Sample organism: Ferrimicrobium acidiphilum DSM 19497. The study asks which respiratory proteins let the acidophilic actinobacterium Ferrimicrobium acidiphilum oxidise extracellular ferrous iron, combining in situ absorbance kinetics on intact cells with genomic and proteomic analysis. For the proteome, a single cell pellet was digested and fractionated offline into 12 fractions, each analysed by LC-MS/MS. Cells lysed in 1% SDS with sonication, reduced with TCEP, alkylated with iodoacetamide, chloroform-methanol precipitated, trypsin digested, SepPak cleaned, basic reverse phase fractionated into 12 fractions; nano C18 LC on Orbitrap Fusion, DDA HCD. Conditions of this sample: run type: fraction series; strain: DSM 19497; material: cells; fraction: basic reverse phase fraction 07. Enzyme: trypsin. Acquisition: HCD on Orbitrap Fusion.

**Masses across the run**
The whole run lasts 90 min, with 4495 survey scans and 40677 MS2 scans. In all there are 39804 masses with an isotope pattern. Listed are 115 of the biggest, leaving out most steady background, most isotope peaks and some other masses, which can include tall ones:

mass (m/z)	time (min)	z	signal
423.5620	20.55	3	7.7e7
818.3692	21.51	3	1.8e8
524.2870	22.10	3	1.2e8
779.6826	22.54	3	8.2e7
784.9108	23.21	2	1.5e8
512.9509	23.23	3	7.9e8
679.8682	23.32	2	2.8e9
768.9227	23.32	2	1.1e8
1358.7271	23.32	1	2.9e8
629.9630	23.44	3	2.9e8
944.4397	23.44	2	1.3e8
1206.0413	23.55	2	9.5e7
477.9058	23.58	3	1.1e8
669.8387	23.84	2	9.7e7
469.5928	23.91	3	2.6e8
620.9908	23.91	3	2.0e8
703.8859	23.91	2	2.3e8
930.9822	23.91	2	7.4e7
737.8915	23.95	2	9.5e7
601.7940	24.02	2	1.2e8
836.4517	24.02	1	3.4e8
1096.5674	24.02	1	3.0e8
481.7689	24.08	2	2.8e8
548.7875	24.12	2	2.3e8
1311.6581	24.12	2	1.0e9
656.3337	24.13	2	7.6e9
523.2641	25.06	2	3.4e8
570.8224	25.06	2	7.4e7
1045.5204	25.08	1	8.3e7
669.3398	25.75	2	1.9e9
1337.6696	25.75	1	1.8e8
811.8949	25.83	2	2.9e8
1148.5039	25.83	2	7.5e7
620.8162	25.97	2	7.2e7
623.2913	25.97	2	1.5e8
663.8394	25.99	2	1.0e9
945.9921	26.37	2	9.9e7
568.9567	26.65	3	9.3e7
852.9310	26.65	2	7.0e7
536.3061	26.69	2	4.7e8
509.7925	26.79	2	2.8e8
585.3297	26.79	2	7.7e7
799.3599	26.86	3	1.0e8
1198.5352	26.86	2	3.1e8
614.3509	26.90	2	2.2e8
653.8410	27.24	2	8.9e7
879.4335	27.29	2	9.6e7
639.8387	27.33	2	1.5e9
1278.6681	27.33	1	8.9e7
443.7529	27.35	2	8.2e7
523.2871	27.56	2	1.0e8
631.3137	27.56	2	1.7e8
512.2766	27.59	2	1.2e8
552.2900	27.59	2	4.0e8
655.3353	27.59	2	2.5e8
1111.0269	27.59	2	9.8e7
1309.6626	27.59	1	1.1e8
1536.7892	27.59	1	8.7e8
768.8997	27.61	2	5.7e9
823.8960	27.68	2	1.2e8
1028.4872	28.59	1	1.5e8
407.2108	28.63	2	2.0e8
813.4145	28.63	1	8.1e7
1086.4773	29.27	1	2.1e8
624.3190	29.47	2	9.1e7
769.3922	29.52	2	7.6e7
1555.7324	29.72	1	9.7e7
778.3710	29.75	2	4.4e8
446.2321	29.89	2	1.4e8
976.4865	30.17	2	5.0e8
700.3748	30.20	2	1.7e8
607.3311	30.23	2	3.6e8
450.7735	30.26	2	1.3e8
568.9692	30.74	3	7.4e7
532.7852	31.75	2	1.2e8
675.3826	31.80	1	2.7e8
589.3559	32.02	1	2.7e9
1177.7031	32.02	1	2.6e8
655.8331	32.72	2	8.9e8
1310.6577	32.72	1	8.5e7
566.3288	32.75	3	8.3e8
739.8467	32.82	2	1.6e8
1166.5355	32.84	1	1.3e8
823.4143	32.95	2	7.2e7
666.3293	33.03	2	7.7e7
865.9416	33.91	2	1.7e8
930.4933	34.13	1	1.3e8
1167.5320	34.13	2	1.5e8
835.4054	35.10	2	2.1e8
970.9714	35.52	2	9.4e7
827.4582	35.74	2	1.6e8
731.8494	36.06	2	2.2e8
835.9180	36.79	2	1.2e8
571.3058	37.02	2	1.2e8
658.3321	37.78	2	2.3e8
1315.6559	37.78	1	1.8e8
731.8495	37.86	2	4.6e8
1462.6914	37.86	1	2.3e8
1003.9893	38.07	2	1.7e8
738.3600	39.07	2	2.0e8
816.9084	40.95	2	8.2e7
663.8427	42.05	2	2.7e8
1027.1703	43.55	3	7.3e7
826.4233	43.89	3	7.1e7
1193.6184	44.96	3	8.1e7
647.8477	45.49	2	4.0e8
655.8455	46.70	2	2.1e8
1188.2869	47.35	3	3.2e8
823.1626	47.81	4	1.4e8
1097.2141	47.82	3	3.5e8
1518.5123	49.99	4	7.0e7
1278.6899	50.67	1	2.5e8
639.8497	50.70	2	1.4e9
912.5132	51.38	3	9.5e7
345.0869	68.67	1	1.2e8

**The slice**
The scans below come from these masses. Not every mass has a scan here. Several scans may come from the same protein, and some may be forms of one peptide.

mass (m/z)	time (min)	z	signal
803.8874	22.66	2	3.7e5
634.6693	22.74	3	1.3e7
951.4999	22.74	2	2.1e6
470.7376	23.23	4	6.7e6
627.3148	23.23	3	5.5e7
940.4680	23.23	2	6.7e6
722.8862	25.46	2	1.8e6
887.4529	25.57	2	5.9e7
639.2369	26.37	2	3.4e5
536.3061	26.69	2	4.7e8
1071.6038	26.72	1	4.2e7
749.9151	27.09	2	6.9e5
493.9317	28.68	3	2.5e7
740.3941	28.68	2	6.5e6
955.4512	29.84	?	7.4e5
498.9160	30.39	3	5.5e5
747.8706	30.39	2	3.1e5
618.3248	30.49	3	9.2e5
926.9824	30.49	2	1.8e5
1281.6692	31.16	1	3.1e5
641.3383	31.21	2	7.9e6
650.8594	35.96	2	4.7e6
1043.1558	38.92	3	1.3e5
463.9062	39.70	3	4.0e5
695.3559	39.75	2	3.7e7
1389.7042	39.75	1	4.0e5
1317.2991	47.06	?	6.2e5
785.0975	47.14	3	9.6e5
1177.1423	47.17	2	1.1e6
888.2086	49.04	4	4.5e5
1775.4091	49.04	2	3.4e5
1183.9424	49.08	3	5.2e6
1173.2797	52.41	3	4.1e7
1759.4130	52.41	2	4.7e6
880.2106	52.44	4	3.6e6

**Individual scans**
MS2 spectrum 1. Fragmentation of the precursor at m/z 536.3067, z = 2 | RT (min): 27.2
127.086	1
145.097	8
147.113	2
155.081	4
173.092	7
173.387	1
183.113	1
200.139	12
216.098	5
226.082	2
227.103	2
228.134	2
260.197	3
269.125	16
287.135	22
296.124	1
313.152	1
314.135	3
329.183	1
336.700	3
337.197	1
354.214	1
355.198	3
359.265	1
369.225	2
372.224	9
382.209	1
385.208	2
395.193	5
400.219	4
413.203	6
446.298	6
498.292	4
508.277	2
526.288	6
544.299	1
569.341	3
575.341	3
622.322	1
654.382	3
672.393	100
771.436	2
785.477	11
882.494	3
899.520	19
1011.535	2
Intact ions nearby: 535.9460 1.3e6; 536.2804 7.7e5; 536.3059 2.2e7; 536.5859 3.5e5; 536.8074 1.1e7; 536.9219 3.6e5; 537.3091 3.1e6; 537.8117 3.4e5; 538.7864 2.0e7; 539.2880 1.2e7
Candidates, best first:
1. ATNIPESVLK	99%
From: DUF929 domain-containing protein (FEAC_12650, A0A0D8FV04)
Peak assignments:
127.086	1	unknown
145.097	8	a2
147.113	2	y1
155.081	4	b2-H2O
173.092	7	b2
173.387	1	unknown
183.113	1	unknown
200.139	12	int. NI-CO
216.098	5	int. TN
226.082	2	unknown
227.103	2	int. PE
228.134	2	int. NI
260.197	3	y2
269.125	16	b3-H2O
287.135	22	b3
296.124	1	int. PES-H2O
313.152	1	unknown
314.135	3	int. PES
329.183	1	int. TNI
336.700	3	y6++
337.197	1	unknown
354.214	1	unknown
355.198	3	unknown
359.265	1	y3
369.225	2	unknown
372.224	9	a4
382.209	1	b4-H2O
385.208	2	unknown
395.193	5	unknown
400.219	4	b4
413.203	6	int. PESV
446.298	6	y4
498.292	4	unknown
508.277	2	unknown
526.288	6	int. PESVL
544.299	1	unknown
569.341	3	unknown
575.341	3	y5
622.322	1	unknown
654.382	3	y6-H2O
672.393	100	y6
771.436	2	unknown
785.477	11	y7
882.494	3	y8-NH3
899.520	19	y8
1011.535	2	unknown

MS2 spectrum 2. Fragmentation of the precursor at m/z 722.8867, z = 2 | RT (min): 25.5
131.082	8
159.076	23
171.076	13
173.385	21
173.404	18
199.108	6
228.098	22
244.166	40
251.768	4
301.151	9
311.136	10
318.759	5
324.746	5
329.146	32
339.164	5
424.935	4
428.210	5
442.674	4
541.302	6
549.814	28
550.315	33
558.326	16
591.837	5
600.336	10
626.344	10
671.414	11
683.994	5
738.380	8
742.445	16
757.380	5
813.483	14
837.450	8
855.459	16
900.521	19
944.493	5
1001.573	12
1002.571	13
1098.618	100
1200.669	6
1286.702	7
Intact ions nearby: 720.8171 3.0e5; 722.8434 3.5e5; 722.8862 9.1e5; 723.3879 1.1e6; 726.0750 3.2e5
Candidates, best first:
1. SASTPTSAALGSAVPK	99%
From: DUF929 domain-containing protein (FEAC_12650, A0A0D8FV04)
Peak assignments:
131.082	8	a2
159.076	23	b2
171.076	13	unknown
173.385	21	unknown
173.404	18	unknown
199.108	6	int. TP
228.098	22	b3-H2O
244.166	40	y2
251.768	4	unknown
301.151	9	unknown
311.136	10	unknown
318.759	5	unknown
324.746	5	unknown
329.146	32	b4-H2O
339.164	5	unknown
424.935	4	unknown
428.210	5	unknown
442.674	4	unknown
541.302	6	y6-NH3
549.814	28	y12++
550.315	33	y12++ isotope
558.326	16	y6
591.837	5	unknown
600.336	10	y13++
626.344	10	unknown
671.414	11	y7
683.994	5	unknown
738.380	8	unknown
742.445	16	y8
757.380	5	unknown
813.483	14	y9
837.450	8	unknown
855.459	16	unknown
900.521	19	y10
944.493	5	unknown
1001.573	12	y11
1002.571	13	y11 isotope
1098.618	100	y12
1200.669	6	unknown
1286.702	7	y14

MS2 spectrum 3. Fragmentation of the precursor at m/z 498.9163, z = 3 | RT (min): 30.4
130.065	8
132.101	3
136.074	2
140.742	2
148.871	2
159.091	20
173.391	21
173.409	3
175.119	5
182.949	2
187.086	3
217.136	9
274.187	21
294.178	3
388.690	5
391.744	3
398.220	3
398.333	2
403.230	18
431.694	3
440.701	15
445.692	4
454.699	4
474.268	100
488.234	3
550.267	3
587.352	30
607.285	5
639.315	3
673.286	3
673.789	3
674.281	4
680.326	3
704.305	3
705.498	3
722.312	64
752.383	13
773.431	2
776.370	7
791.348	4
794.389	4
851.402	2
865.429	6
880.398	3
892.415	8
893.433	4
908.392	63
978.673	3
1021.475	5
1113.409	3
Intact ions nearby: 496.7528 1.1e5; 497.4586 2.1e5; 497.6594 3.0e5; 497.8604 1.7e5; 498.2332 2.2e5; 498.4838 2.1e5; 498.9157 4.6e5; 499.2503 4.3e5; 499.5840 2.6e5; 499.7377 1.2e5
Candidates, best first:
1. YRTEGDWLAEVR	99%
From: cysteine-S-conjugate beta-lyase (patB, A0A0D8FX10)
Peak assignments:
130.065	8	unknown
132.101	3	unknown
136.074	2	imm Y
140.742	2	unknown
148.871	2	unknown
159.091	20	imm W
173.391	21	unknown
173.409	3	unknown
175.119	5	y1
182.949	2	unknown
187.086	3	unknown
217.136	9	unknown
274.187	21	y2
294.178	3	y5++
388.690	5	unknown
391.744	3	unknown
398.220	3	unknown
398.333	2	unknown
403.230	18	y3
431.694	3	unknown
440.701	15	unknown
445.692	4	b7-H2O++
454.699	4	b7++
474.268	100	y4
488.234	3	unknown
550.267	3	b4
587.352	30	y5
607.285	5	b5
639.315	3	unknown
673.286	3	unknown
673.789	3	unknown
674.281	4	unknown
680.326	3	unknown
704.305	3	b6-H2O
705.498	3	unknown
722.312	64	b6
752.383	13	unknown
773.431	2	y6
776.370	7	unknown
791.348	4	unknown
794.389	4	unknown
851.402	2	unknown
865.429	6	unknown
880.398	3	a7
892.415	8	unknown
893.433	4	unknown
908.392	63	b7
978.673	3	unknown
1021.475	5	b8
1113.409	3	unknown

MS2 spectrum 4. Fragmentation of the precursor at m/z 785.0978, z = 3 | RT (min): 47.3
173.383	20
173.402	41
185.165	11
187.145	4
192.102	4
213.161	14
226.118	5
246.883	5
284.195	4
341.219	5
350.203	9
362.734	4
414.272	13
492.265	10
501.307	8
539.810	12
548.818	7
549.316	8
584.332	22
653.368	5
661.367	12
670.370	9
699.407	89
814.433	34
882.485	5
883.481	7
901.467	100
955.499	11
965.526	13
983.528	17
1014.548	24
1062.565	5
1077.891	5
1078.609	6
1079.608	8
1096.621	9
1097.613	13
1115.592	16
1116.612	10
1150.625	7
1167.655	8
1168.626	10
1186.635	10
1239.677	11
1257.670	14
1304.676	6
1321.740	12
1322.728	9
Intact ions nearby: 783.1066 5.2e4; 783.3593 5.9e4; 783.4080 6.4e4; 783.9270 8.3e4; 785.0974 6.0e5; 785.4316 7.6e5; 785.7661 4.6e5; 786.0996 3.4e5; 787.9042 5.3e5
Candidates, best first:
1. VLAGLNWQTIAATLSDPTSPVAK	99%
From: DUF929 domain-containing protein (FEAC_12650, A0A0D8FV04)
Peak assignments:
173.383	20	unknown
173.402	41	unknown
185.165	11	a2
187.145	4	unknown
192.102	4	unknown
213.161	14	b2
226.118	5	unknown
246.883	5	unknown
284.195	4	b3
341.219	5	b4
350.203	9	y7++
362.734	4	unknown
414.272	13	y4
492.265	10	unknown
501.307	8	y5
539.810	12	unknown
548.818	7	unknown
549.316	8	unknown
584.332	22	unknown
653.368	5	unknown
661.367	12	unknown
670.370	9	unknown
699.407	89	y7
814.433	34	y8
882.485	5	b8
883.481	7	unknown
901.467	100	y9
955.499	11	unknown
965.526	13	b9-H2O
983.528	17	b9
1014.548	24	y10
1062.565	5	y21-NH3++
1077.891	5	unknown
1078.609	6	b10-H2O
1079.608	8	b10-H2O isotope
1096.621	9	b10
1097.613	13	unknown
1115.592	16	y11
1116.612	10	unknown
1150.625	7	b11-NH3
1167.655	8	b11
1168.626	10	y12-H2O
1186.635	10	y12
1239.677	11	unknown
1257.670	14	y13
1304.676	6	unknown
1321.740	12	b13-H2O
1322.728	9	b13-NH3

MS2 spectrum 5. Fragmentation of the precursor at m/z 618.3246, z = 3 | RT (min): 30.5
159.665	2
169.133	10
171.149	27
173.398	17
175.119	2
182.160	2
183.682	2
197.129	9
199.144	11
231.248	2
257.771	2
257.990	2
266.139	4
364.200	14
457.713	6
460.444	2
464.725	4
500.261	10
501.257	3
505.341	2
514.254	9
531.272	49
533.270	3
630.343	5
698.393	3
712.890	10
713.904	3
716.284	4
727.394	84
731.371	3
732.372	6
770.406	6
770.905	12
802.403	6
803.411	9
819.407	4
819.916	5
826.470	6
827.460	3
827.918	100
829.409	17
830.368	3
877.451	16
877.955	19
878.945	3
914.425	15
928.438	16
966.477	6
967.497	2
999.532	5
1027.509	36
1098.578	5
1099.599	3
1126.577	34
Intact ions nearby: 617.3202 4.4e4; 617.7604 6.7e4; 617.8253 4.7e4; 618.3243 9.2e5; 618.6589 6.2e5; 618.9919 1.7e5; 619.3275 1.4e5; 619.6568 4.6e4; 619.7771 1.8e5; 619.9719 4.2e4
Candidates, best first:
1. VVN(+0.98)DAERELVPVPMQR	98%
From: cysteine-S-conjugate beta-lyase (patB, A0A0D8FX10)
Peak assignments:
159.665	2	unknown
169.133	10	int. VP-CO
171.149	27	a2
173.398	17	unknown
175.119	2	y1
182.160	2	unknown
183.682	2	unknown
197.129	9	int. VP
199.144	11	b2
231.248	2	unknown
257.771	2	unknown
257.990	2	unknown
266.139	4	y4++
364.200	14	y6++
457.713	6	b8++
460.444	2	unknown
464.725	4	unknown
500.261	10	unknown
501.257	3	unknown
505.341	2	unknown
514.254	9	b9++
531.272	49	y4
533.270	3	unknown
630.343	5	y5
698.393	3	unknown
712.890	10	y12++
713.904	3	unknown
716.284	4	unknown
727.394	84	y6
731.371	3	unknown
732.372	6	unknown
770.406	6	y13++
770.905	12	unknown
802.403	6	unknown
803.411	9	unknown
819.407	4	y14-NH3++
819.916	5	y14-NH3++ isotope
826.470	6	y7
827.460	3	unknown
827.918	100	y14++
829.409	17	unknown
830.368	3	unknown
877.451	16	y15++
877.955	19	y15++ isotope
878.945	3	unknown
914.425	15	b8
928.438	16	unknown
966.477	6	unknown
967.497	2	unknown
999.532	5	unknown
1027.509	36	b9
1098.578	5	a10
1099.599	3	unknown
1126.577	34	b10

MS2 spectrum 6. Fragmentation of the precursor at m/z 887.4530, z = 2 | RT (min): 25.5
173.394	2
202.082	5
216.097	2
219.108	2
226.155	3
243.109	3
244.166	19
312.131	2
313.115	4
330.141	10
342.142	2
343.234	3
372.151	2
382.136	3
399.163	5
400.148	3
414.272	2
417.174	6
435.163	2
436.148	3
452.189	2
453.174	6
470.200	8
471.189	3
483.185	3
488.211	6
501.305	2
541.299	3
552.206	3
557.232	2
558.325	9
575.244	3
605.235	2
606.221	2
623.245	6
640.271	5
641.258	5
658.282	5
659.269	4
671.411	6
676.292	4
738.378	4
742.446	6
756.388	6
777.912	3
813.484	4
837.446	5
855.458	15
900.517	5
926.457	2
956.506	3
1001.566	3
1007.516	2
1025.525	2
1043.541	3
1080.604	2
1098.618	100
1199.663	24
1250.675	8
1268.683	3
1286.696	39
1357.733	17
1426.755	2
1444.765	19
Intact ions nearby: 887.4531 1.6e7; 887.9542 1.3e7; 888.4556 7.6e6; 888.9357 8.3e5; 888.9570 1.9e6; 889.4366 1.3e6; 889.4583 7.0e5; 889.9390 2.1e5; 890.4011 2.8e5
Against scan 2, this peptide measures about 329.13 Da heavier. Recurring here: that scan's y6, y7, y8, y9, y10, y11, y12 and y14. Shifted by that mass: that scan's b2 to 488.21 (b5 here).
Candidates, best first:
1. SNQSASTPTSAALGSAVPK	99%
From: DUF929 domain-containing protein (FEAC_12650, A0A0D8FV04)
Peak assignments:
173.394	2	unknown
202.082	5	b2
216.097	2	int. QS
219.108	2	unknown
226.155	3	y2-H2O
243.109	3	int. NQ
244.166	19	y2
312.131	2	b3-H2O
313.115	4	b3-NH3
330.141	10	b3
342.142	2	unknown
343.234	3	y3
372.151	2	unknown
382.136	3	unknown
399.163	5	b4-H2O
400.148	3	b4-NH3
414.272	2	y4
417.174	6	b4
435.163	2	unknown
436.148	3	unknown
452.189	2	unknown
453.174	6	unknown
470.200	8	b5-H2O
471.189	3	b5-NH3
483.185	3	unknown
488.211	6	b5
501.305	2	y5
541.299	3	y6-NH3
552.206	3	unknown
557.232	2	b6-H2O
558.325	9	y6
575.244	3	b6
605.235	2	unknown
606.221	2	unknown
623.245	6	unknown
640.271	5	unknown
641.258	5	unknown
658.282	5	b7-H2O
659.269	4	b7-NH3
671.411	6	y7
676.292	4	b7
738.378	4	unknown
742.446	6	y8
756.388	6	unknown
777.912	3	y17-H2O++
813.484	4	y9
837.446	5	unknown
855.458	15	unknown
900.517	5	y10
926.457	2	unknown
956.506	3	unknown
1001.566	3	y11
1007.516	2	unknown
1025.525	2	unknown
1043.541	3	unknown
1080.604	2	y12-H2O
1098.618	100	y12
1199.663	24	y13
1250.675	8	unknown
1268.683	3	y14-H2O
1286.696	39	y14
1357.733	17	y15
1426.755	2	y16-H2O
1444.765	19	y16

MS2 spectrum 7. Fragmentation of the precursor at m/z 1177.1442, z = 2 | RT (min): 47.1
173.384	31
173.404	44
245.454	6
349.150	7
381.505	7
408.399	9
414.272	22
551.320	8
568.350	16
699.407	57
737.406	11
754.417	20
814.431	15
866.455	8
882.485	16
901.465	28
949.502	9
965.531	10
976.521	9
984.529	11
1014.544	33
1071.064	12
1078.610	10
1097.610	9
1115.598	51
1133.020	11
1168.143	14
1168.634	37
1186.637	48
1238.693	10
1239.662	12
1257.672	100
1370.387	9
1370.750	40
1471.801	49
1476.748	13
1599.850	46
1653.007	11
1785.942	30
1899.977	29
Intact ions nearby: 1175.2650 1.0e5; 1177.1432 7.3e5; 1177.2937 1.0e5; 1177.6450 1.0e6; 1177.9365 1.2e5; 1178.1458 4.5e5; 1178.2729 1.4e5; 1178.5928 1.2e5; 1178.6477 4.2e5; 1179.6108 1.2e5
The same neutral mass as scan 4, at another charge and at about the same time. Recurring here: that scan's y4, y7, y8, y9, y10, y11, y12 and y13.
Candidates, best first:
1. VLAGLNWQTIAATLSDPTSPVAK	99%
From: DUF929 domain-containing protein (FEAC_12650, A0A0D8FV04)
Peak assignments:
173.384	31	unknown
173.404	44	unknown
245.454	6	unknown
349.150	7	unknown
381.505	7	unknown
408.399	9	unknown
414.272	22	y4
551.320	8	b6-NH3
568.350	16	b6
699.407	57	y7
737.406	11	b7-NH3
754.417	20	b7
814.431	15	y8
866.455	8	unknown
882.485	16	b8
901.465	28	y9
949.502	9	unknown
965.531	10	b9-H2O
976.521	9	unknown
984.529	11	unknown
1014.544	33	y10
1071.064	12	y21++
1078.610	10	b10-H2O
1097.610	9	unknown
1115.598	51	y11
1133.020	11	unknown
1168.143	14	prec-H2O++
1168.634	37	prec-NH3++
1186.637	48	y12
1238.693	10	b12
1239.662	12	y13-H2O
1257.672	100	y13
1370.387	9	unknown
1370.750	40	y14
1471.801	49	y15
1476.748	13	unknown
1599.850	46	y16
1653.007	11	unknown
1785.942	30	y17
1899.977	29	y18

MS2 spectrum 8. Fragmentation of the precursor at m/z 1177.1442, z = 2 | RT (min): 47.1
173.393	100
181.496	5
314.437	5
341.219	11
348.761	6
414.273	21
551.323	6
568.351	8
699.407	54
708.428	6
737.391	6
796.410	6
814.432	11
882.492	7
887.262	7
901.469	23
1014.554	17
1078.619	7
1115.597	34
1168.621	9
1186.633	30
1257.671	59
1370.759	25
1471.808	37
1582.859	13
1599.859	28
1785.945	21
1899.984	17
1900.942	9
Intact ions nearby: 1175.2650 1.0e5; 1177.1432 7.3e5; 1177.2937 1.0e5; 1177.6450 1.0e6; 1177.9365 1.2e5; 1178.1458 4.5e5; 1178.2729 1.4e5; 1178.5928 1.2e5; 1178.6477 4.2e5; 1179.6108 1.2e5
The same precursor as scan 7 and at about the same time. Recurring here: that scan's y11, y12, y13, y14, y15, y16, y17 and y18.
Candidates, best first:
1. VLAGLNWQTIAATLSDPTSPVAK	99%
From: DUF929 domain-containing protein (FEAC_12650, A0A0D8FV04)
Peak assignments:
173.393	100	unknown
181.496	5	unknown
314.437	5	unknown
341.219	11	b4
348.761	6	unknown
414.273	21	y4
551.323	6	b6-NH3
568.351	8	b6
699.407	54	y7
708.428	6	unknown
737.391	6	b7-NH3
796.410	6	unknown
814.432	11	y8
882.492	7	b8
887.262	7	unknown
901.469	23	y9
1014.554	17	y10
1078.619	7	b10-H2O
1115.597	34	y11
1168.621	9	prec-NH3++
1186.633	30	y12
1257.671	59	y13
1370.759	25	y14
1471.808	37	y15
1582.859	13	y16-NH3
1599.859	28	y16
1785.945	21	y17
1899.984	17	y18
1900.942	9	unknown

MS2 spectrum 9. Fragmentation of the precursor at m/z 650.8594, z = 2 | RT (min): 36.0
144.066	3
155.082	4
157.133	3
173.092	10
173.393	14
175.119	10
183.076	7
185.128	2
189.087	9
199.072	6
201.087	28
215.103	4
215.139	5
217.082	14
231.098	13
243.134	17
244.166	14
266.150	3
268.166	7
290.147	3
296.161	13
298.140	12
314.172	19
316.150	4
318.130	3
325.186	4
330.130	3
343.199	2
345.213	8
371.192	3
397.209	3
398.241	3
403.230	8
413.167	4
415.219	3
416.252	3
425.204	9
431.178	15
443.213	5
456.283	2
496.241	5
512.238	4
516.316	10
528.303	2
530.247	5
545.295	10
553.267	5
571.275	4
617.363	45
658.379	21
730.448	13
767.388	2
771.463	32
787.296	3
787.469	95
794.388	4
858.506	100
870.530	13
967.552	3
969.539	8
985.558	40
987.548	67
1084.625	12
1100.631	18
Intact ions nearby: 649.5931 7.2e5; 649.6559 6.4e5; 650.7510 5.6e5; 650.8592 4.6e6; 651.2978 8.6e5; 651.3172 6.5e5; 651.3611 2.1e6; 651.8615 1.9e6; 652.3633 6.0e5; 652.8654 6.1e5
Candidates, best first:
1. EALEAGITLLDR	99%
From: cysteine-S-conjugate beta-lyase (patB, A0A0D8FX10)
Peak assignments:
144.066	3	unknown
155.082	4	unknown
157.133	3	int. AL-CO
173.092	10	a2
173.393	14	unknown
175.119	10	y1
183.076	7	b2-H2O
185.128	2	int. AL
189.087	9	unknown
199.072	6	unknown
201.087	28	b2
215.103	4	unknown
215.139	5	int. IT
217.082	14	unknown
231.098	13	unknown
243.134	17	int. LE
244.166	14	unknown
266.150	3	unknown
268.166	7	unknown
290.147	3	y2
296.161	13	b3-H2O
298.140	12	unknown
314.172	19	b3
316.150	4	unknown
318.130	3	unknown
325.186	4	unknown
330.130	3	unknown
343.199	2	int. AGIT
345.213	8	unknown
371.192	3	int. LEAG
397.209	3	unknown
398.241	3	unknown
403.230	8	y3
413.167	4	unknown
415.219	3	a4
416.252	3	unknown
425.204	9	b4-H2O
431.178	15	unknown
443.213	5	b4
456.283	2	unknown
496.241	5	b5-H2O
512.238	4	unknown
516.316	10	y4
528.303	2	unknown
530.247	5	unknown
545.295	10	unknown
553.267	5	b6-H2O
571.275	4	b6
617.363	45	y5
658.379	21	unknown
730.448	13	y6
767.388	2	b8-H2O
771.463	32	unknown
787.296	3	unknown
787.469	95	y7
794.388	4	unknown
858.506	100	y8
870.530	13	unknown
967.552	3	unknown
969.539	8	y9-H2O
985.558	40	unknown
987.548	67	y9
1084.625	12	unknown
1100.631	18	y10
Looks chimeric with: DTVDVLLEATPK (2+, m/z 650.85): b2 = 217.08, y2 = 244.17, b3 = 316.15, y3 = 345.21, y4 = 416.25, b4 = 431.18, b5 = 530.25, y5 = 545.30, y6 = 658.38, y7 = 771.46, y8 = 870.53, y9 = 985.56, y10 = 1084.63

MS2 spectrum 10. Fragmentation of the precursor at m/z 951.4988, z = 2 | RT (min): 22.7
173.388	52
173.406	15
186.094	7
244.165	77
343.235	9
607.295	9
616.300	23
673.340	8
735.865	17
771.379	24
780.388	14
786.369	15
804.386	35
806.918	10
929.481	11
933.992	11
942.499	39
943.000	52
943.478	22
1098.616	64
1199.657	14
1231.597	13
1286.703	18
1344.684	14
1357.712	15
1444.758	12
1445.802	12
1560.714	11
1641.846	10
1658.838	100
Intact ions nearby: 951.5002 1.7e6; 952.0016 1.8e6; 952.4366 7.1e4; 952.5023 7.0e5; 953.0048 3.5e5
Against scan 6, this peptide measures about 128.09 Da heavier. Recurring here: that scan's y2, y3, y12, y13, y14, y15 and y16. Moved by the same mass: that scan's b5 to 616.30 (b6 here), b7 to 804.39 (b8 here).
Candidates, best first:
1. KSNQSASTPTSAALGSAVPK	90%
From: DUF929 domain-containing protein (FEAC_12650, A0A0D8FV04)
Peak assignments:
173.388	52	unknown
173.406	15	unknown
186.094	7	unknown
244.165	77	y2
343.235	9	y3
607.295	9	b13-H2O++
616.300	23	b6
673.340	8	unknown
735.865	17	b16-H2O++
771.379	24	b17-H2O++
780.388	14	b17++
786.369	15	b8-H2O
804.386	35	b8
806.918	10	unknown
929.481	11	unknown
933.992	11	unknown
942.499	39	prec-H2O++
943.000	52	prec-NH3++
943.478	22	unknown
1098.616	64	y12
1199.657	14	y13
1231.597	13	b13
1286.703	18	y14
1344.684	14	b14
1357.712	15	y15
1444.758	12	y16
1445.802	12	unknown
1560.714	11	unknown
1641.846	10	unknown
1658.838	100	b18

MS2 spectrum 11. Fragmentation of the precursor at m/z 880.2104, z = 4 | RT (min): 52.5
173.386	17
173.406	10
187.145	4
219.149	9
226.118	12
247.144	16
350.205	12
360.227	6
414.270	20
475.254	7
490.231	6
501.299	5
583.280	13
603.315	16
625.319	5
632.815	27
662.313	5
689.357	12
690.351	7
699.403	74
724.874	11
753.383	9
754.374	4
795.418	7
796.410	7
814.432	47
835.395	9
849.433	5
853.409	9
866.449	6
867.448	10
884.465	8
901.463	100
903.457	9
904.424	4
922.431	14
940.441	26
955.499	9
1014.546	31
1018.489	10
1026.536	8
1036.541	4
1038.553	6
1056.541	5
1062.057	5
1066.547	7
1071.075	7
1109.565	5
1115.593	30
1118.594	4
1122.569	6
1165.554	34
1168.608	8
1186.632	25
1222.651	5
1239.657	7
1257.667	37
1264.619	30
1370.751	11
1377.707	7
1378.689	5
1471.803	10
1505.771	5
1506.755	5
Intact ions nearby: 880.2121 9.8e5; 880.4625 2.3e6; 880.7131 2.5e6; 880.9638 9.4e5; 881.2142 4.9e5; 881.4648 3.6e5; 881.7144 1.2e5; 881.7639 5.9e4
Relative to scan 7, this peptide measures about 1164.54 Da heavier. Shared peaks include that scan's y9, y10, y11, y12, y13, y14, y15 and y21++.
Candidates, best first:
1. FVIDGASYSPQVLAGLNWQTIAATLSDPTSPVAK	99%
From: DUF929 domain-containing protein (FEAC_12650, A0A0D8FV04)
Peak assignments:
173.386	17	unknown
173.406	10	unknown
187.145	4	unknown
219.149	9	a2
226.118	12	int. PQ
247.144	16	b2
350.205	12	y7++
360.227	6	b3
414.270	20	y4
475.254	7	b4
490.231	6	unknown
501.299	5	y5
583.280	13	unknown
603.315	16	b6
625.319	5	unknown
632.815	27	unknown
662.313	5	unknown
689.357	12	unknown
690.351	7	b7
699.403	74	y7
724.874	11	unknown
753.383	9	unknown
754.374	4	unknown
795.418	7	unknown
796.410	7	unknown
814.432	47	y8
835.395	9	b8-H2O
849.433	5	unknown
853.409	9	b8
866.449	6	unknown
867.448	10	unknown
884.465	8	y17-H2O++
901.463	100	y9
903.457	9	unknown
904.424	4	unknown
922.431	14	b9-H2O
940.441	26	b9
955.499	9	unknown
1014.546	31	y10
1018.489	10	unknown
1026.536	8	y20-H2O++
1036.541	4	unknown
1038.553	6	unknown
1056.541	5	unknown
1062.057	5	y21-H2O++
1066.547	7	unknown
1071.075	7	y21++
1109.565	5	unknown
1115.593	30	y11
1118.594	4	y22-H2O++
1122.569	6	unknown
1165.554	34	b11
1168.608	8	unknown
1186.632	25	y12
1222.651	5	unknown
1239.657	7	y13-H2O
1257.667	37	y13
1264.619	30	b12
1370.751	11	y14
1377.707	7	b13
1378.689	5	unknown
1471.803	10	y15
1505.771	5	b15
1506.755	5	unknown

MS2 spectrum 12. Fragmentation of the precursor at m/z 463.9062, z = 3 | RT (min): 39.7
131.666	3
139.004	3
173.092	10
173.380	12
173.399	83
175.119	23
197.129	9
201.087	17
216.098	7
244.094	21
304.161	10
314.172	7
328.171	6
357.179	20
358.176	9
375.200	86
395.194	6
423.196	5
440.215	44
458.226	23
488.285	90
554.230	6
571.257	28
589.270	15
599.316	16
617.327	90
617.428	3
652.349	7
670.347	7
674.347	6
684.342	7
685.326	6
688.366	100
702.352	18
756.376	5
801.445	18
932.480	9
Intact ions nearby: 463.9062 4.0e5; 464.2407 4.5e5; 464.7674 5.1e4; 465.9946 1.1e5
Candidates, best first:
1. NELTMIAEIAER	99%
From: cysteine-S-conjugate beta-lyase (patB, A0A0D8FX10)
Peak assignments:
131.666	3	unknown
139.004	3	unknown
173.092	10	int. AE-CO
173.380	12	unknown
173.399	83	unknown
175.119	23	y1
197.129	9	unknown
201.087	17	int. AE
216.098	7	a2
244.094	21	b2
304.161	10	y2
314.172	7	int. IAE
328.171	6	unknown
357.179	20	b3
358.176	9	y3-NH3
375.200	86	y3
395.194	6	unknown
423.196	5	unknown
440.215	44	b4-H2O
458.226	23	b4
488.285	90	y4
554.230	6	unknown
571.257	28	b5-H2O
589.270	15	b5
599.316	16	y5-H2O
617.327	90	y5
617.428	3	unknown
652.349	7	unknown
670.347	7	y6-H2O
674.347	6	unknown
684.342	7	b6-H2O
685.326	6	b6-NH3
688.366	100	y6
702.352	18	b6
756.376	5	unknown
801.445	18	y7
932.480	9	y8

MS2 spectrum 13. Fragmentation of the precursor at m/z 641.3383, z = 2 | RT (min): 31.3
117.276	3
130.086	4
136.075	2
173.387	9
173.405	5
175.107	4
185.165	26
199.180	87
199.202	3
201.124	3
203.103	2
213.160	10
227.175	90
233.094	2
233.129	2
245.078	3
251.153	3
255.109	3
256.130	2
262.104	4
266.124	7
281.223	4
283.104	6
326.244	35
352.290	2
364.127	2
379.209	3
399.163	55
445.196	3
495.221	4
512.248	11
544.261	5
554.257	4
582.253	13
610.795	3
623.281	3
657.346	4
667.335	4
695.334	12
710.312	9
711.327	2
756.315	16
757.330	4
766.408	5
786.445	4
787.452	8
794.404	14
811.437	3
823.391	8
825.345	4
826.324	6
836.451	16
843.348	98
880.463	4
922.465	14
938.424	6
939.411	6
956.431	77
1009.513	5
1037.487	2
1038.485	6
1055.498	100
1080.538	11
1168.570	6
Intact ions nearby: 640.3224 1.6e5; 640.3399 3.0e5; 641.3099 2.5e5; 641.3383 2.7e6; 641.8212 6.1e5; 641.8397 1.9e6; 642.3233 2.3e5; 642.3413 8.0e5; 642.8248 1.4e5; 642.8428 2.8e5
Candidates, best first:
1. LIVISDEIHQD	99%
From: cysteine-S-conjugate beta-lyase (patB, A0A0D8FX10)
Peak assignments:
117.276	3	unknown
130.086	4	unknown
136.075	2	unknown
173.387	9	unknown
173.405	5	unknown
175.107	4	unknown
185.165	26	int. IV-CO
199.180	87	a2
199.202	3	unknown
201.124	3	int. IS
203.103	2	unknown
213.160	10	int. IV
227.175	90	b2
233.094	2	unknown
233.129	2	unknown
245.078	3	y2-NH3
251.153	3	unknown
255.109	3	unknown
256.130	2	unknown
262.104	4	y2
266.124	7	int. HQ
281.223	4	unknown
283.104	6	unknown
326.244	35	b3
352.290	2	unknown
364.127	2	unknown
379.209	3	int. IHQ
399.163	55	y3
445.196	3	int. ISDE
495.221	4	y4-NH3
512.248	11	y4
544.261	5	unknown
554.257	4	unknown
582.253	13	unknown
610.795	3	unknown
623.281	3	y5-H2O
657.346	4	unknown
667.335	4	unknown
695.334	12	unknown
710.312	9	unknown
711.327	2	unknown
756.315	16	y6
757.330	4	unknown
766.408	5	unknown
786.445	4	unknown
787.452	8	unknown
794.404	14	unknown
811.437	3	unknown
823.391	8	unknown
825.345	4	y7-H2O
826.324	6	y7-NH3
836.451	16	unknown
843.348	98	y7
880.463	4	unknown
922.465	14	unknown
938.424	6	y8-H2O
939.411	6	y8-NH3
956.431	77	y8
1009.513	5	unknown
1037.487	2	y9-H2O
1038.485	6	unknown
1055.498	100	y9
1080.538	11	unknown
1168.570	6	unknown

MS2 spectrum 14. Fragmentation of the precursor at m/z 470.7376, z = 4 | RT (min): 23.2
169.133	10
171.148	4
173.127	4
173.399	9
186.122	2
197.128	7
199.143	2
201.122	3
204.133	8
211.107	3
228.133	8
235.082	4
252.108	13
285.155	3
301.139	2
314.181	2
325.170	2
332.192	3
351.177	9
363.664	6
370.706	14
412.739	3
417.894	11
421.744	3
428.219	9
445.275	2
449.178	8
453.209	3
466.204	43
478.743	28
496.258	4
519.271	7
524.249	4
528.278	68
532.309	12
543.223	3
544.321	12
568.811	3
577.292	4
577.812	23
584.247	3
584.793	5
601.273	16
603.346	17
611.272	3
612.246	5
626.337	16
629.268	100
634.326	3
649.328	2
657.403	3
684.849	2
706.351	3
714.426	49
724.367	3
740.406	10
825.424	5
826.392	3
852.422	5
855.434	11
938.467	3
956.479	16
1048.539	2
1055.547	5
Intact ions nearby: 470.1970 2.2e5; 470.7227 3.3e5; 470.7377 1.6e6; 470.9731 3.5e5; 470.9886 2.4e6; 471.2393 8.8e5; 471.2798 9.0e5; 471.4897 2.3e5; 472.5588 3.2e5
Candidates, best first:
1. NHVDYPVVTDHASLQGK	99%
From: Thiol-disulfide oxidoreductase ResA (resA, A0A0D8FRP4)
Peak assignments:
169.133	10	int. PV-CO
171.148	4	int. VV-CO
173.127	4	int. VT-CO
173.399	9	unknown
186.122	2	y2-H2O
197.128	7	int. PV
199.143	2	int. VV
201.122	3	int. VT
204.133	8	y2
211.107	3	unknown
228.133	8	unknown
235.082	4	b2-NH3
252.108	13	b2
285.155	3	unknown
301.139	2	unknown
314.181	2	y3-H2O
325.170	2	unknown
332.192	3	y3
351.177	9	b3
363.664	6	b6++
370.706	14	y7++
412.739	3	unknown
417.894	11	y12+++
421.744	3	unknown
428.219	9	y8++
445.275	2	y4
449.178	8	b4-NH3
453.209	3	int. VTDH
466.204	43	b4
478.743	28	y9++
496.258	4	unknown
519.271	7	y10-H2O++
524.249	4	unknown
528.278	68	y10++
532.309	12	y5
543.223	3	unknown
544.321	12	unknown
568.811	3	y11-H2O++
577.292	4	unknown
577.812	23	y11++
584.247	3	unknown
584.793	5	unknown
601.273	16	a5
603.346	17	y6
611.272	3	unknown
612.246	5	b5-NH3
626.337	16	y12++
629.268	100	b5
634.326	3	unknown
649.328	2	int. PVVTDH
657.403	3	unknown
684.849	2	unknown
706.351	3	unknown
714.426	49	unknown
724.367	3	unknown
740.406	10	y7
825.424	5	unknown
826.392	3	unknown
852.422	5	unknown
855.434	11	y8
938.467	3	y9-H2O
956.479	16	y9
1048.539	2	unknown
1055.547	5	y10

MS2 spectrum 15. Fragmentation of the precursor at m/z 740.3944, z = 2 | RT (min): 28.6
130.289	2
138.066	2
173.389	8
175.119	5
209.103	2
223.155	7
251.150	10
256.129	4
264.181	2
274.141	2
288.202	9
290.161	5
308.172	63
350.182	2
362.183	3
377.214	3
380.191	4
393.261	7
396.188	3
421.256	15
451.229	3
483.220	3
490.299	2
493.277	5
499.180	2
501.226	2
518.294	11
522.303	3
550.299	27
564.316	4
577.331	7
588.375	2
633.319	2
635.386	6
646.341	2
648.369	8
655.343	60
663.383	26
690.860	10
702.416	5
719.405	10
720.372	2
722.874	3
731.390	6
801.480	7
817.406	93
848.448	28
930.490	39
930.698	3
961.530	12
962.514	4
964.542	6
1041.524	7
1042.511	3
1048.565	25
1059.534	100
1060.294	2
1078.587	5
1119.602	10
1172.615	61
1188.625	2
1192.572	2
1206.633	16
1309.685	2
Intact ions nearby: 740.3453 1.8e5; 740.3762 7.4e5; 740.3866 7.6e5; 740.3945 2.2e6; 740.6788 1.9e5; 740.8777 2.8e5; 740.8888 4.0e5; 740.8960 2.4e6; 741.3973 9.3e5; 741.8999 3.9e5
Candidates, best first:
1. VAHIELPSDTELR	99%
From: cysteine-S-conjugate beta-lyase (patB, A0A0D8FX10)
Peak assignments:
130.289	2	unknown
138.066	2	unknown
173.389	8	unknown
175.119	5	y1
209.103	2	int. AH
223.155	7	int. HI-CO
251.150	10	int. HI
256.129	4	unknown
264.181	2	unknown
274.141	2	unknown
288.202	9	y2
290.161	5	b3-H2O
308.172	63	b3
350.182	2	unknown
362.183	3	int. HIE-H2O
377.214	3	unknown
380.191	4	int. HIE
393.261	7	a4
396.188	3	unknown
421.256	15	b4
451.229	3	int. AHIE
483.220	3	unknown
490.299	2	unknown
493.277	5	int. HIEL
499.180	2	unknown
501.226	2	unknown
518.294	11	y4
522.303	3	a5
550.299	27	b5
564.316	4	unknown
577.331	7	unknown
588.375	2	unknown
633.319	2	y5
635.386	6	a6
646.341	2	y11-H2O++
648.369	8	unknown
655.343	60	y11++
663.383	26	b6
690.860	10	y12++
702.416	5	unknown
719.405	10	unknown
720.372	2	unknown
722.874	3	unknown
731.390	6	prec-H2O++
801.480	7	unknown
817.406	93	y7
848.448	28	unknown
930.490	39	y8
930.698	3	unknown
961.530	12	unknown
962.514	4	unknown
964.542	6	unknown
1041.524	7	y9-H2O
1042.511	3	y9-NH3
1048.565	25	unknown
1059.534	100	y9
1060.294	2	unknown
1078.587	5	unknown
1119.602	10	unknown
1172.615	61	y10
1188.625	2	unknown
1192.572	2	unknown
1206.633	16	unknown
1309.685	2	y11
Looks chimeric with: SSVSASIEAASITTR (2+, m/z 740.39): b3 = 274.14, y3 = 377.21, y4 = 490.30, y5 = 577.33, y6 = 648.37, y7 = 719.41, y8 = 848.45, y9 = 961.53, y10 = 1048.57, y11 = 1119.60, y12 = 1206.63

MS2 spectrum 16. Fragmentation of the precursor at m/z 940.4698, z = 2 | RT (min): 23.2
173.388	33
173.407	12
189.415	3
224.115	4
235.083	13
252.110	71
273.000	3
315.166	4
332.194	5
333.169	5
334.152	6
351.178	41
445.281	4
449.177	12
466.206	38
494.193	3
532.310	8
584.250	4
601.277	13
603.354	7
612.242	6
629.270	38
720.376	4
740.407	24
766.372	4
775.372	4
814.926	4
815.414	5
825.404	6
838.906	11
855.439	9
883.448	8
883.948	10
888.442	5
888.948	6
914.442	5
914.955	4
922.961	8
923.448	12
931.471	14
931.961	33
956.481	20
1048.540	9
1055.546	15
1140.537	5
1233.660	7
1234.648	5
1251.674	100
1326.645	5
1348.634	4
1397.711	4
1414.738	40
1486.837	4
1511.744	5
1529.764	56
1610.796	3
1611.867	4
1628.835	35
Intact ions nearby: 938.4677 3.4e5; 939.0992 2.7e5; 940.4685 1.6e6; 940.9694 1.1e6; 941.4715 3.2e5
Same neutral mass as scan 14, at another charge and at about the same time. Shared peaks include that scan's y3, y4, y5, y6, y7, y8, y9 and y10.
Candidates, best first:
1. NHVDYPVVTDHASLQGK	99%
From: Thiol-disulfide oxidoreductase ResA (resA, A0A0D8FRP4)
Peak assignments:
173.388	33	unknown
173.407	12	unknown
189.415	3	unknown
224.115	4	a2
235.083	13	b2-NH3
252.110	71	b2
273.000	3	unknown
315.166	4	y3-NH3
332.194	5	y3
333.169	5	b3-H2O
334.152	6	b3-NH3
351.178	41	b3
445.281	4	y4
449.177	12	b4-NH3
466.206	38	b4
494.193	3	unknown
532.310	8	y5
584.250	4	unknown
601.277	13	a5
603.354	7	y6
612.242	6	b5-NH3
629.270	38	b5
720.376	4	unknown
740.407	24	y7
766.372	4	b14-NH3++
775.372	4	unknown
814.926	4	y15++
815.414	5	unknown
825.404	6	unknown
838.906	11	b15++
855.439	9	y8
883.448	8	y16++
883.948	10	y16++ isotope
888.442	5	unknown
888.948	6	unknown
914.442	5	unknown
914.955	4	unknown
922.961	8	unknown
923.448	12	unknown
931.471	14	prec-H2O++
931.961	33	prec-NH3++
956.481	20	y9
1048.540	9	unknown
1055.546	15	y10
1140.537	5	b10
1233.660	7	y12-H2O
1234.648	5	y12-NH3
1251.674	100	y12
1326.645	5	unknown
1348.634	4	b12
1397.711	4	y13-NH3
1414.738	40	y13
1486.837	4	unknown
1511.744	5	y14-H2O
1529.764	56	y14
1610.796	3	unknown
1611.867	4	unknown
1628.835	35	y15

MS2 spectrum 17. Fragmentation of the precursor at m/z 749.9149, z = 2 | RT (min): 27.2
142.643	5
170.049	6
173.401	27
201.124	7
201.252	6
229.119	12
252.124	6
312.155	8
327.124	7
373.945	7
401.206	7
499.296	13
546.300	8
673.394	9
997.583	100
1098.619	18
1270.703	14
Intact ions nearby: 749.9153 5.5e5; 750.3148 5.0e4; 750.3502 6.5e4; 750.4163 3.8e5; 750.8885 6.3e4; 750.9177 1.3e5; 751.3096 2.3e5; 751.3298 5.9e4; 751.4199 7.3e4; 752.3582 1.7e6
Candidates, best first:
1. VETATPQVQASVLR	90%
From: Glutamyl-tRNA(Gln) amidotransferase subunit A (gatA1, A0A0D8FW34)
Peak assignments:
142.643	5	unknown
170.049	6	unknown
173.401	27	unknown
201.124	7	a2
201.252	6	unknown
229.119	12	b2
252.124	6	unknown
312.155	8	b3-H2O
327.124	7	unknown
373.945	7	unknown
401.206	7	b4
499.296	13	y9++
546.300	8	unknown
673.394	9	y6
997.583	100	y9
1098.619	18	y10
1270.703	14	y12

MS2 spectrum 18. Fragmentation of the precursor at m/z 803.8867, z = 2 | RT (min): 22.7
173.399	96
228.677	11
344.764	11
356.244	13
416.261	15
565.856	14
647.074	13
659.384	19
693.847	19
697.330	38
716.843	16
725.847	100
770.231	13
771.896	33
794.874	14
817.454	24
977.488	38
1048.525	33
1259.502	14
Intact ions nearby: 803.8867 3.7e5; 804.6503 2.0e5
Candidates, best first:
1. GVGPTM(+15.99)AC(+57.02)GTGSVAVAR	90%
From: Multifunctional fusion protein (miaA, A0A0D8FYH2)
Peak assignments:
173.399	96	unknown
228.677	11	unknown
344.764	11	unknown
356.244	13	unknown
416.261	15	y4
565.856	14	unknown
647.074	13	unknown
659.384	19	y7
693.847	19	y15-CH4SO++
697.330	38	y14++
716.843	16	y15-H2O++
725.847	100	y15++
770.231	13	unknown
771.896	33	unknown
794.874	14	prec-H2O++
817.454	24	y9
977.488	38	y10
1048.525	33	y11
1259.502	14	unknown

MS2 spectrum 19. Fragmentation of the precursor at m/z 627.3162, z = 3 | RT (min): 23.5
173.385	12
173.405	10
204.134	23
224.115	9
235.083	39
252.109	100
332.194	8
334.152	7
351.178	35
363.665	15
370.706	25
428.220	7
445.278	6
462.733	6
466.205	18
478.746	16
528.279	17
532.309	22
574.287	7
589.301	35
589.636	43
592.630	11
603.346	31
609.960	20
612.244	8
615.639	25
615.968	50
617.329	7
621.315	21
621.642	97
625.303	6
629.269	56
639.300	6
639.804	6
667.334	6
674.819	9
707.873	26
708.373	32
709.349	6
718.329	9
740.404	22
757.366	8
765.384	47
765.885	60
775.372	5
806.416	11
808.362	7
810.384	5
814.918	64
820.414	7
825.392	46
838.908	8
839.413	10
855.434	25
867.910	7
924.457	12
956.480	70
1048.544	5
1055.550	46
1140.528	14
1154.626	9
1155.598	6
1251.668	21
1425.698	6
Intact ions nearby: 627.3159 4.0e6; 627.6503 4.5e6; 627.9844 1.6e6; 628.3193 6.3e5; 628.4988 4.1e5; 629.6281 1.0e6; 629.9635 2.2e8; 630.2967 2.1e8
Same neutral mass as scan 16, in a different charge state and at about the same time. Recurring here: scan 16's y5, y6, y7, y8, y9, y10, y12 and y15++.
Candidates, best first:
1. NHVDYPVVTDHASLQGK	99%
From: Thiol-disulfide oxidoreductase ResA (resA, A0A0D8FRP4)
Peak assignments:
173.385	12	unknown
173.405	10	unknown
204.134	23	y2
224.115	9	a2
235.083	39	b2-NH3
252.109	100	b2
332.194	8	y3
334.152	7	b3-NH3
351.178	35	b3
363.665	15	b6++
370.706	25	y7++
428.220	7	y8++
445.278	6	y4
462.733	6	b8++
466.205	18	b4
478.746	16	y9++
528.279	17	y10++
532.309	22	y5
574.287	7	unknown
589.301	35	y16+++
589.636	43	y16+++ isotope
592.630	11	unknown
603.346	31	y6
609.960	20	unknown
612.244	8	b5-NH3
615.639	25	unknown
615.968	50	unknown
617.329	7	y12-H2O++
621.315	21	prec-H2O+++
621.642	97	prec-NH3+++
625.303	6	unknown
629.269	56	b5
639.300	6	b11++
639.804	6	b11++ isotope
667.334	6	unknown
674.819	9	b12++
707.873	26	y13++
708.373	32	y13++ isotope
709.349	6	unknown
718.329	9	b13++
740.404	22	y7
757.366	8	unknown
765.384	47	y14++
765.885	60	y14++ isotope
775.372	5	unknown
806.416	11	unknown
808.362	7	b7-NH3
810.384	5	unknown
814.918	64	y15++
820.414	7	unknown
825.392	46	b7
838.908	8	b15++
839.413	10	b15++ isotope
855.434	25	y8
867.910	7	unknown
924.457	12	b8
956.480	70	y9
1048.544	5	unknown
1055.550	46	y10
1140.528	14	b10
1154.626	9	y11
1155.598	6	unknown
1251.668	21	y12
1425.698	6	unknown

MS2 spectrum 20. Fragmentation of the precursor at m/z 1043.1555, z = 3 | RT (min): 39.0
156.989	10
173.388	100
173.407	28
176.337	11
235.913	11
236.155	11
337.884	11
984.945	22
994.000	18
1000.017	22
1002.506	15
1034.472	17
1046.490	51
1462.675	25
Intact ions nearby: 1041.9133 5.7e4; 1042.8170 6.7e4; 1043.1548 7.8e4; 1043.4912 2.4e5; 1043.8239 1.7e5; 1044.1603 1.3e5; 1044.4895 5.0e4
Candidates, best first:
1. LTM(+15.99)DVSDSHQPPLDITSDIGGDDEVWLR	60%
From: Multifunctional fusion protein (miaA, A0A0D8FYH2), if the peptide is right
Peak assignments:
156.989	10	unknown
173.388	100	unknown
173.407	28	unknown
176.337	11	unknown
235.913	11	unknown
236.155	11	unknown
337.884	11	unknown
984.945	22	b18++
994.000	18	unknown
1000.017	22	unknown
1002.506	15	unknown
1034.472	17	unknown
1046.490	51	y9
1462.675	25	y13

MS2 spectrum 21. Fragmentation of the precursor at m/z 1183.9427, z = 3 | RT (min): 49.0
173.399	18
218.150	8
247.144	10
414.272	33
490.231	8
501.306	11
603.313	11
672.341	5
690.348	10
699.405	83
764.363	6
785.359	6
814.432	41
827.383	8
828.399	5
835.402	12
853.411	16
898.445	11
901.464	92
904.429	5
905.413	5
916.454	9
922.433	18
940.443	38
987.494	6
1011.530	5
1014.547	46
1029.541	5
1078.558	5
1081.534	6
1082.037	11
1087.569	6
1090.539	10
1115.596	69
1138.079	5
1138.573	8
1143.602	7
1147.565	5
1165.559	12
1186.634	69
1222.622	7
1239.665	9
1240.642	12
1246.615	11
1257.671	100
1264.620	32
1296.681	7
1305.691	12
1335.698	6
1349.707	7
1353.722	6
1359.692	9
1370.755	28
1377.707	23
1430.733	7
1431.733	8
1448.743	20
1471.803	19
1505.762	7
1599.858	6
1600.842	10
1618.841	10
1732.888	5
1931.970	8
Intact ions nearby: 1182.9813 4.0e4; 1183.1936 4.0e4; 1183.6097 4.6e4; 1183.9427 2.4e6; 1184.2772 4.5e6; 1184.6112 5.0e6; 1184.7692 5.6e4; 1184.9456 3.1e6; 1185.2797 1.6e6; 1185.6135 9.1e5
Against scan 11, the neutral mass is about 31.99 Da heavier. Recurring here: scan 11's y8, y9, y10, y11, y12, y13, y14 and y15.
Candidates, best first:
1. FVIDGASYSPQVLAGLNW(+31.99)QTIAATLSDPTSPVAK	90%
From: DUF929 domain-containing protein (FEAC_12650, A0A0D8FV04)
Peak assignments:
173.399	18	unknown
218.150	8	y2
247.144	10	b2
414.272	33	y4
490.231	8	unknown
501.306	11	y5
603.313	11	b6
672.341	5	b7-H2O
690.348	10	b7
699.405	83	y7
764.363	6	unknown
785.359	6	unknown
814.432	41	y8
827.383	8	unknown
828.399	5	unknown
835.402	12	b8-H2O
853.411	16	b8
898.445	11	unknown
901.464	92	y9
904.429	5	unknown
905.413	5	unknown
916.454	9	unknown
922.433	18	b9-H2O
940.443	38	b9
987.494	6	unknown
1011.530	5	unknown
1014.547	46	y10
1029.541	5	unknown
1078.558	5	y21-NH3++
1081.534	6	unknown
1082.037	11	unknown
1087.569	6	unknown
1090.539	10	unknown
1115.596	69	y11
1138.079	5	unknown
1138.573	8	unknown
1143.602	7	y22++
1147.565	5	unknown
1165.559	12	b11
1186.634	69	y12
1222.622	7	unknown
1239.665	9	y13-H2O
1240.642	12	y13-NH3
1246.615	11	b12-H2O
1257.671	100	y13
1264.620	32	b12
1296.681	7	y25-H2O++
1305.691	12	y25++
1335.698	6	unknown
1349.707	7	a13
1353.722	6	y14-NH3
1359.692	9	b13-H2O
1370.755	28	y14
1377.707	23	b13
1430.733	7	y27++
1431.733	8	unknown
1448.743	20	b14
1471.803	19	y15
1505.762	7	b15
1599.858	6	y16
1600.842	10	b16-H2O
1618.841	10	b16
1732.888	5	b17
1931.970	8	y18

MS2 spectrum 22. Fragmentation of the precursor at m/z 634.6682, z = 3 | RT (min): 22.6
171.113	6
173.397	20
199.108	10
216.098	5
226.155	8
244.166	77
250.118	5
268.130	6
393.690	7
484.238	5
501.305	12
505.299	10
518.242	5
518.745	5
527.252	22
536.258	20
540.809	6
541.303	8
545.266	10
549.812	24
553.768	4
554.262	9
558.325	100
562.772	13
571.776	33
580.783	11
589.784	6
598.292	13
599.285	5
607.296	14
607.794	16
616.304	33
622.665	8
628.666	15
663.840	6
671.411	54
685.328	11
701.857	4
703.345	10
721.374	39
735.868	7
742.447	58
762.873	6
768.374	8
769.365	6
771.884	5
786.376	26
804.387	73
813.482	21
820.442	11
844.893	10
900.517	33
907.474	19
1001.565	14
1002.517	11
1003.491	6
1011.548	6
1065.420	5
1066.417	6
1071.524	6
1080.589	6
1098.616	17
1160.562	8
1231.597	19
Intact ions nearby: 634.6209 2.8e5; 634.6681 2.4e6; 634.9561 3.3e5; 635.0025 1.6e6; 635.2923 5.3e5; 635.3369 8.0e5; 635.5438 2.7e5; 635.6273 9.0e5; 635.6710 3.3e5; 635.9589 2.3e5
Same neutral mass as scan 10, at another charge and at about the same time. Shared peaks include scan 10's b6, b8, b13, y2 and y12.
Candidates, best first:
1. KSNQSASTPTSAALGSAVPK	99%
From: DUF929 domain-containing protein (FEAC_12650, A0A0D8FV04)
Peak assignments:
171.113	6	int. LG
173.397	20	unknown
199.108	10	b2-NH3
216.098	5	int. QS
226.155	8	y2-H2O
244.166	77	y2
250.118	5	unknown
268.130	6	unknown
393.690	7	b8-H2O++
484.238	5	unknown
501.305	12	y5
505.299	10	unknown
518.242	5	unknown
518.745	5	unknown
527.252	22	b5-H2O
536.258	20	b11-H2O++
540.809	6	y12-H2O++
541.303	8	y6-NH3
545.266	10	b5
549.812	24	y12++
553.768	4	unknown
554.262	9	unknown
558.325	100	y6
562.772	13	unknown
571.776	33	b12-H2O++
580.783	11	b12++
589.784	6	unknown
598.292	13	b6-H2O
599.285	5	b6-NH3
607.296	14	b13-H2O++
607.794	16	b13-H2O++ isotope
616.304	33	b6
622.665	8	unknown
628.666	15	prec-H2O+++
663.840	6	b14-H2O++
671.411	54	y7
685.328	11	b7-H2O
701.857	4	unknown
703.345	10	b7
721.374	39	unknown
735.868	7	b16-H2O++
742.447	58	y8
762.873	6	unknown
768.374	8	unknown
769.365	6	unknown
771.884	5	unknown
786.376	26	b8-H2O
804.387	73	b8
813.482	21	y9
820.442	11	unknown
844.893	10	unknown
900.517	33	y10
907.474	19	unknown
1001.565	14	y11
1002.517	11	unknown
1003.491	6	unknown
1011.548	6	unknown
1065.420	5	unknown
1066.417	6	unknown
1071.524	6	unknown
1080.589	6	unknown
1098.616	17	y12
1160.562	8	b12
1231.597	19	b13

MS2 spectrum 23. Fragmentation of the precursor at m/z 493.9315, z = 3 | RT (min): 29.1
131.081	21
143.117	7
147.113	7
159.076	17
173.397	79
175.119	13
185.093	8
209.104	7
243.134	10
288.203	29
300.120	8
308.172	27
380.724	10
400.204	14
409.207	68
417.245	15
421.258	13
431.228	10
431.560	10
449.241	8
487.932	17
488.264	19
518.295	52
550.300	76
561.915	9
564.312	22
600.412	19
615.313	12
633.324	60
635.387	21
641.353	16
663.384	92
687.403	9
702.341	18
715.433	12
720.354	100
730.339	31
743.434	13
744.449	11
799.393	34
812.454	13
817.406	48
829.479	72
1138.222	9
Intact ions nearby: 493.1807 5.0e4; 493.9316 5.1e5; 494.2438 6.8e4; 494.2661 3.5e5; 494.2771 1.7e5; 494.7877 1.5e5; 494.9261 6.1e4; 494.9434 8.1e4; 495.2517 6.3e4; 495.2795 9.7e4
Same neutral mass as scan 15, at another charge. The peaks in common include that scan's b4, b5, b6, y1, y2, y4, y5 and y7.
Candidates, best first:
1. VAHIELPSDTELR	99%
From: cysteine-S-conjugate beta-lyase (patB, A0A0D8FX10)
Peak assignments:
131.081	21	unknown
143.117	7	a2
147.113	7	unknown
159.076	17	unknown
173.397	79	unknown
175.119	13	y1
185.093	8	int. PS
209.104	7	int. AH
243.134	10	int. IE
288.203	29	y2
300.120	8	int. PSD
308.172	27	b3
380.724	10	b7++
400.204	14	y7-H2O++
409.207	68	y7++
417.245	15	y3
421.258	13	b4
431.228	10	unknown
431.560	10	unknown
449.241	8	unknown
487.932	17	prec-H2O+++
488.264	19	prec-NH3+++
518.295	52	y4
550.300	76	b5
561.915	9	unknown
564.312	22	unknown
600.412	19	unknown
615.313	12	y5-H2O
633.324	60	y5
635.387	21	a6
641.353	16	unknown
663.384	92	b6
687.403	9	unknown
702.341	18	y6-H2O
715.433	12	unknown
720.354	100	y6
730.339	31	unknown
743.434	13	unknown
744.449	11	unknown
799.393	34	y7-H2O
812.454	13	unknown
817.406	48	y7
829.479	72	unknown
1138.222	9	unknown

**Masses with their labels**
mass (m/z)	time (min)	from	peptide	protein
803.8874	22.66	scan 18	GVGPTM(+15.99)AC(+57.02)GTGSVAVAR	miaA
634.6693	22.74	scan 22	KSNQSASTPTSAALGSAVPK	DUF929 domain-containing protein (A0A0D8FV04)
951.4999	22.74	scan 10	KSNQSASTPTSAALGSAVPK	DUF929 domain-containing protein (A0A0D8FV04)
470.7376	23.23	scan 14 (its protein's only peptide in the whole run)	NHVDYPVVTDHASLQGK	resA (rests on one peptide)
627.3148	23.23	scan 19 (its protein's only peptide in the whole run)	NHVDYPVVTDHASLQGK	resA (rests on one peptide)
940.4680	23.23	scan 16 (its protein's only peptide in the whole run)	NHVDYPVVTDHASLQGK	resA (rests on one peptide)
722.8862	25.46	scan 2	SASTPTSAALGSAVPK	DUF929 domain-containing protein (A0A0D8FV04)
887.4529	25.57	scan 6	SNQSASTPTSAALGSAVPK	DUF929 domain-containing protein (A0A0D8FV04)
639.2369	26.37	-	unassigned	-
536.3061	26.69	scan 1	ATNIPESVLK	DUF929 domain-containing protein (A0A0D8FV04)
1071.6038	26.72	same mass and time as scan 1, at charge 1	ATNIPESVLK	DUF929 domain-containing protein (A0A0D8FV04)
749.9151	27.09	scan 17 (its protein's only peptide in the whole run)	VETATPQVQASVLR	gatA1 (rests on one peptide)
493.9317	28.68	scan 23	VAHIELPSDTELR	patB
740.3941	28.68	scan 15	VAHIELPSDTELR	patB
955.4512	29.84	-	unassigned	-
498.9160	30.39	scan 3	YRTEGDWLAEVR	patB
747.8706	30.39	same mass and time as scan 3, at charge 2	YRTEGDWLAEVR	patB
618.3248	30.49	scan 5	VVN(+0.98)DAERELVPVPMQR	patB
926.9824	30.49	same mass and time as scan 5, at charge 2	VVN(+0.98)DAERELVPVPMQR	patB
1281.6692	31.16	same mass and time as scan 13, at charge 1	LIVISDEIHQD	patB
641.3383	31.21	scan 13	LIVISDEIHQD	patB
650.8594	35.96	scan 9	EALEAGITLLDR	patB
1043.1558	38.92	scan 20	LTM(+15.99)DVSDSHQPPLDITSDIGGDDEVWLR (uncertain)	miaA, if the peptide is right
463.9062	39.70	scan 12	NELTMIAEIAER	patB
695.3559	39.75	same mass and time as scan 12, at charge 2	NELTMIAEIAER	patB
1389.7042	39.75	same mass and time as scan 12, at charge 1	NELTMIAEIAER	patB
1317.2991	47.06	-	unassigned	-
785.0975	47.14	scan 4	VLAGLNWQTIAATLSDPTSPVAK	DUF929 domain-containing protein (A0A0D8FV04)
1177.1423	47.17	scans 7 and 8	VLAGLNWQTIAATLSDPTSPVAK	DUF929 domain-containing protein (A0A0D8FV04)
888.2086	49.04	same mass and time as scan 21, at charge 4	FVIDGASYSPQVLAGLNW(+31.99)QTIAATLSDPTSPVAK	DUF929 domain-containing protein (A0A0D8FV04)
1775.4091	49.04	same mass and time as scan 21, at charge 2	FVIDGASYSPQVLAGLNW(+31.99)QTIAATLSDPTSPVAK	DUF929 domain-containing protein (A0A0D8FV04)
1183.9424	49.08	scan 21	FVIDGASYSPQVLAGLNW(+31.99)QTIAATLSDPTSPVAK	DUF929 domain-containing protein (A0A0D8FV04)
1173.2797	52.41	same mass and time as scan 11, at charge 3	FVIDGASYSPQVLAGLNWQTIAATLSDPTSPVAK	DUF929 domain-containing protein (A0A0D8FV04)
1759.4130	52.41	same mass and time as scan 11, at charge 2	FVIDGASYSPQVLAGLNWQTIAATLSDPTSPVAK	DUF929 domain-containing protein (A0A0D8FV04)
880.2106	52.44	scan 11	FVIDGASYSPQVLAGLNWQTIAATLSDPTSPVAK	DUF929 domain-containing protein (A0A0D8FV04)

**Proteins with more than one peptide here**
- Scans 1, 2, 4, 6, 7, 8, 10, 11, 21 and 22: 6 peptides of DUF929 domain-containing protein (FEAC_12650, A0A0D8FV04). These scans cover residues 34-53, 59-68 and 210-243 of its 280 residues.
- Scans 3, 5, 9, 12, 13, 15 and 23: 6 peptides of cysteine-S-conjugate beta-lyase (patB, A0A0D8FX10). These scans cover residues 46-57, 127-142, 182-193, 196-206, 245-257 and 283-294 of its 389 residues.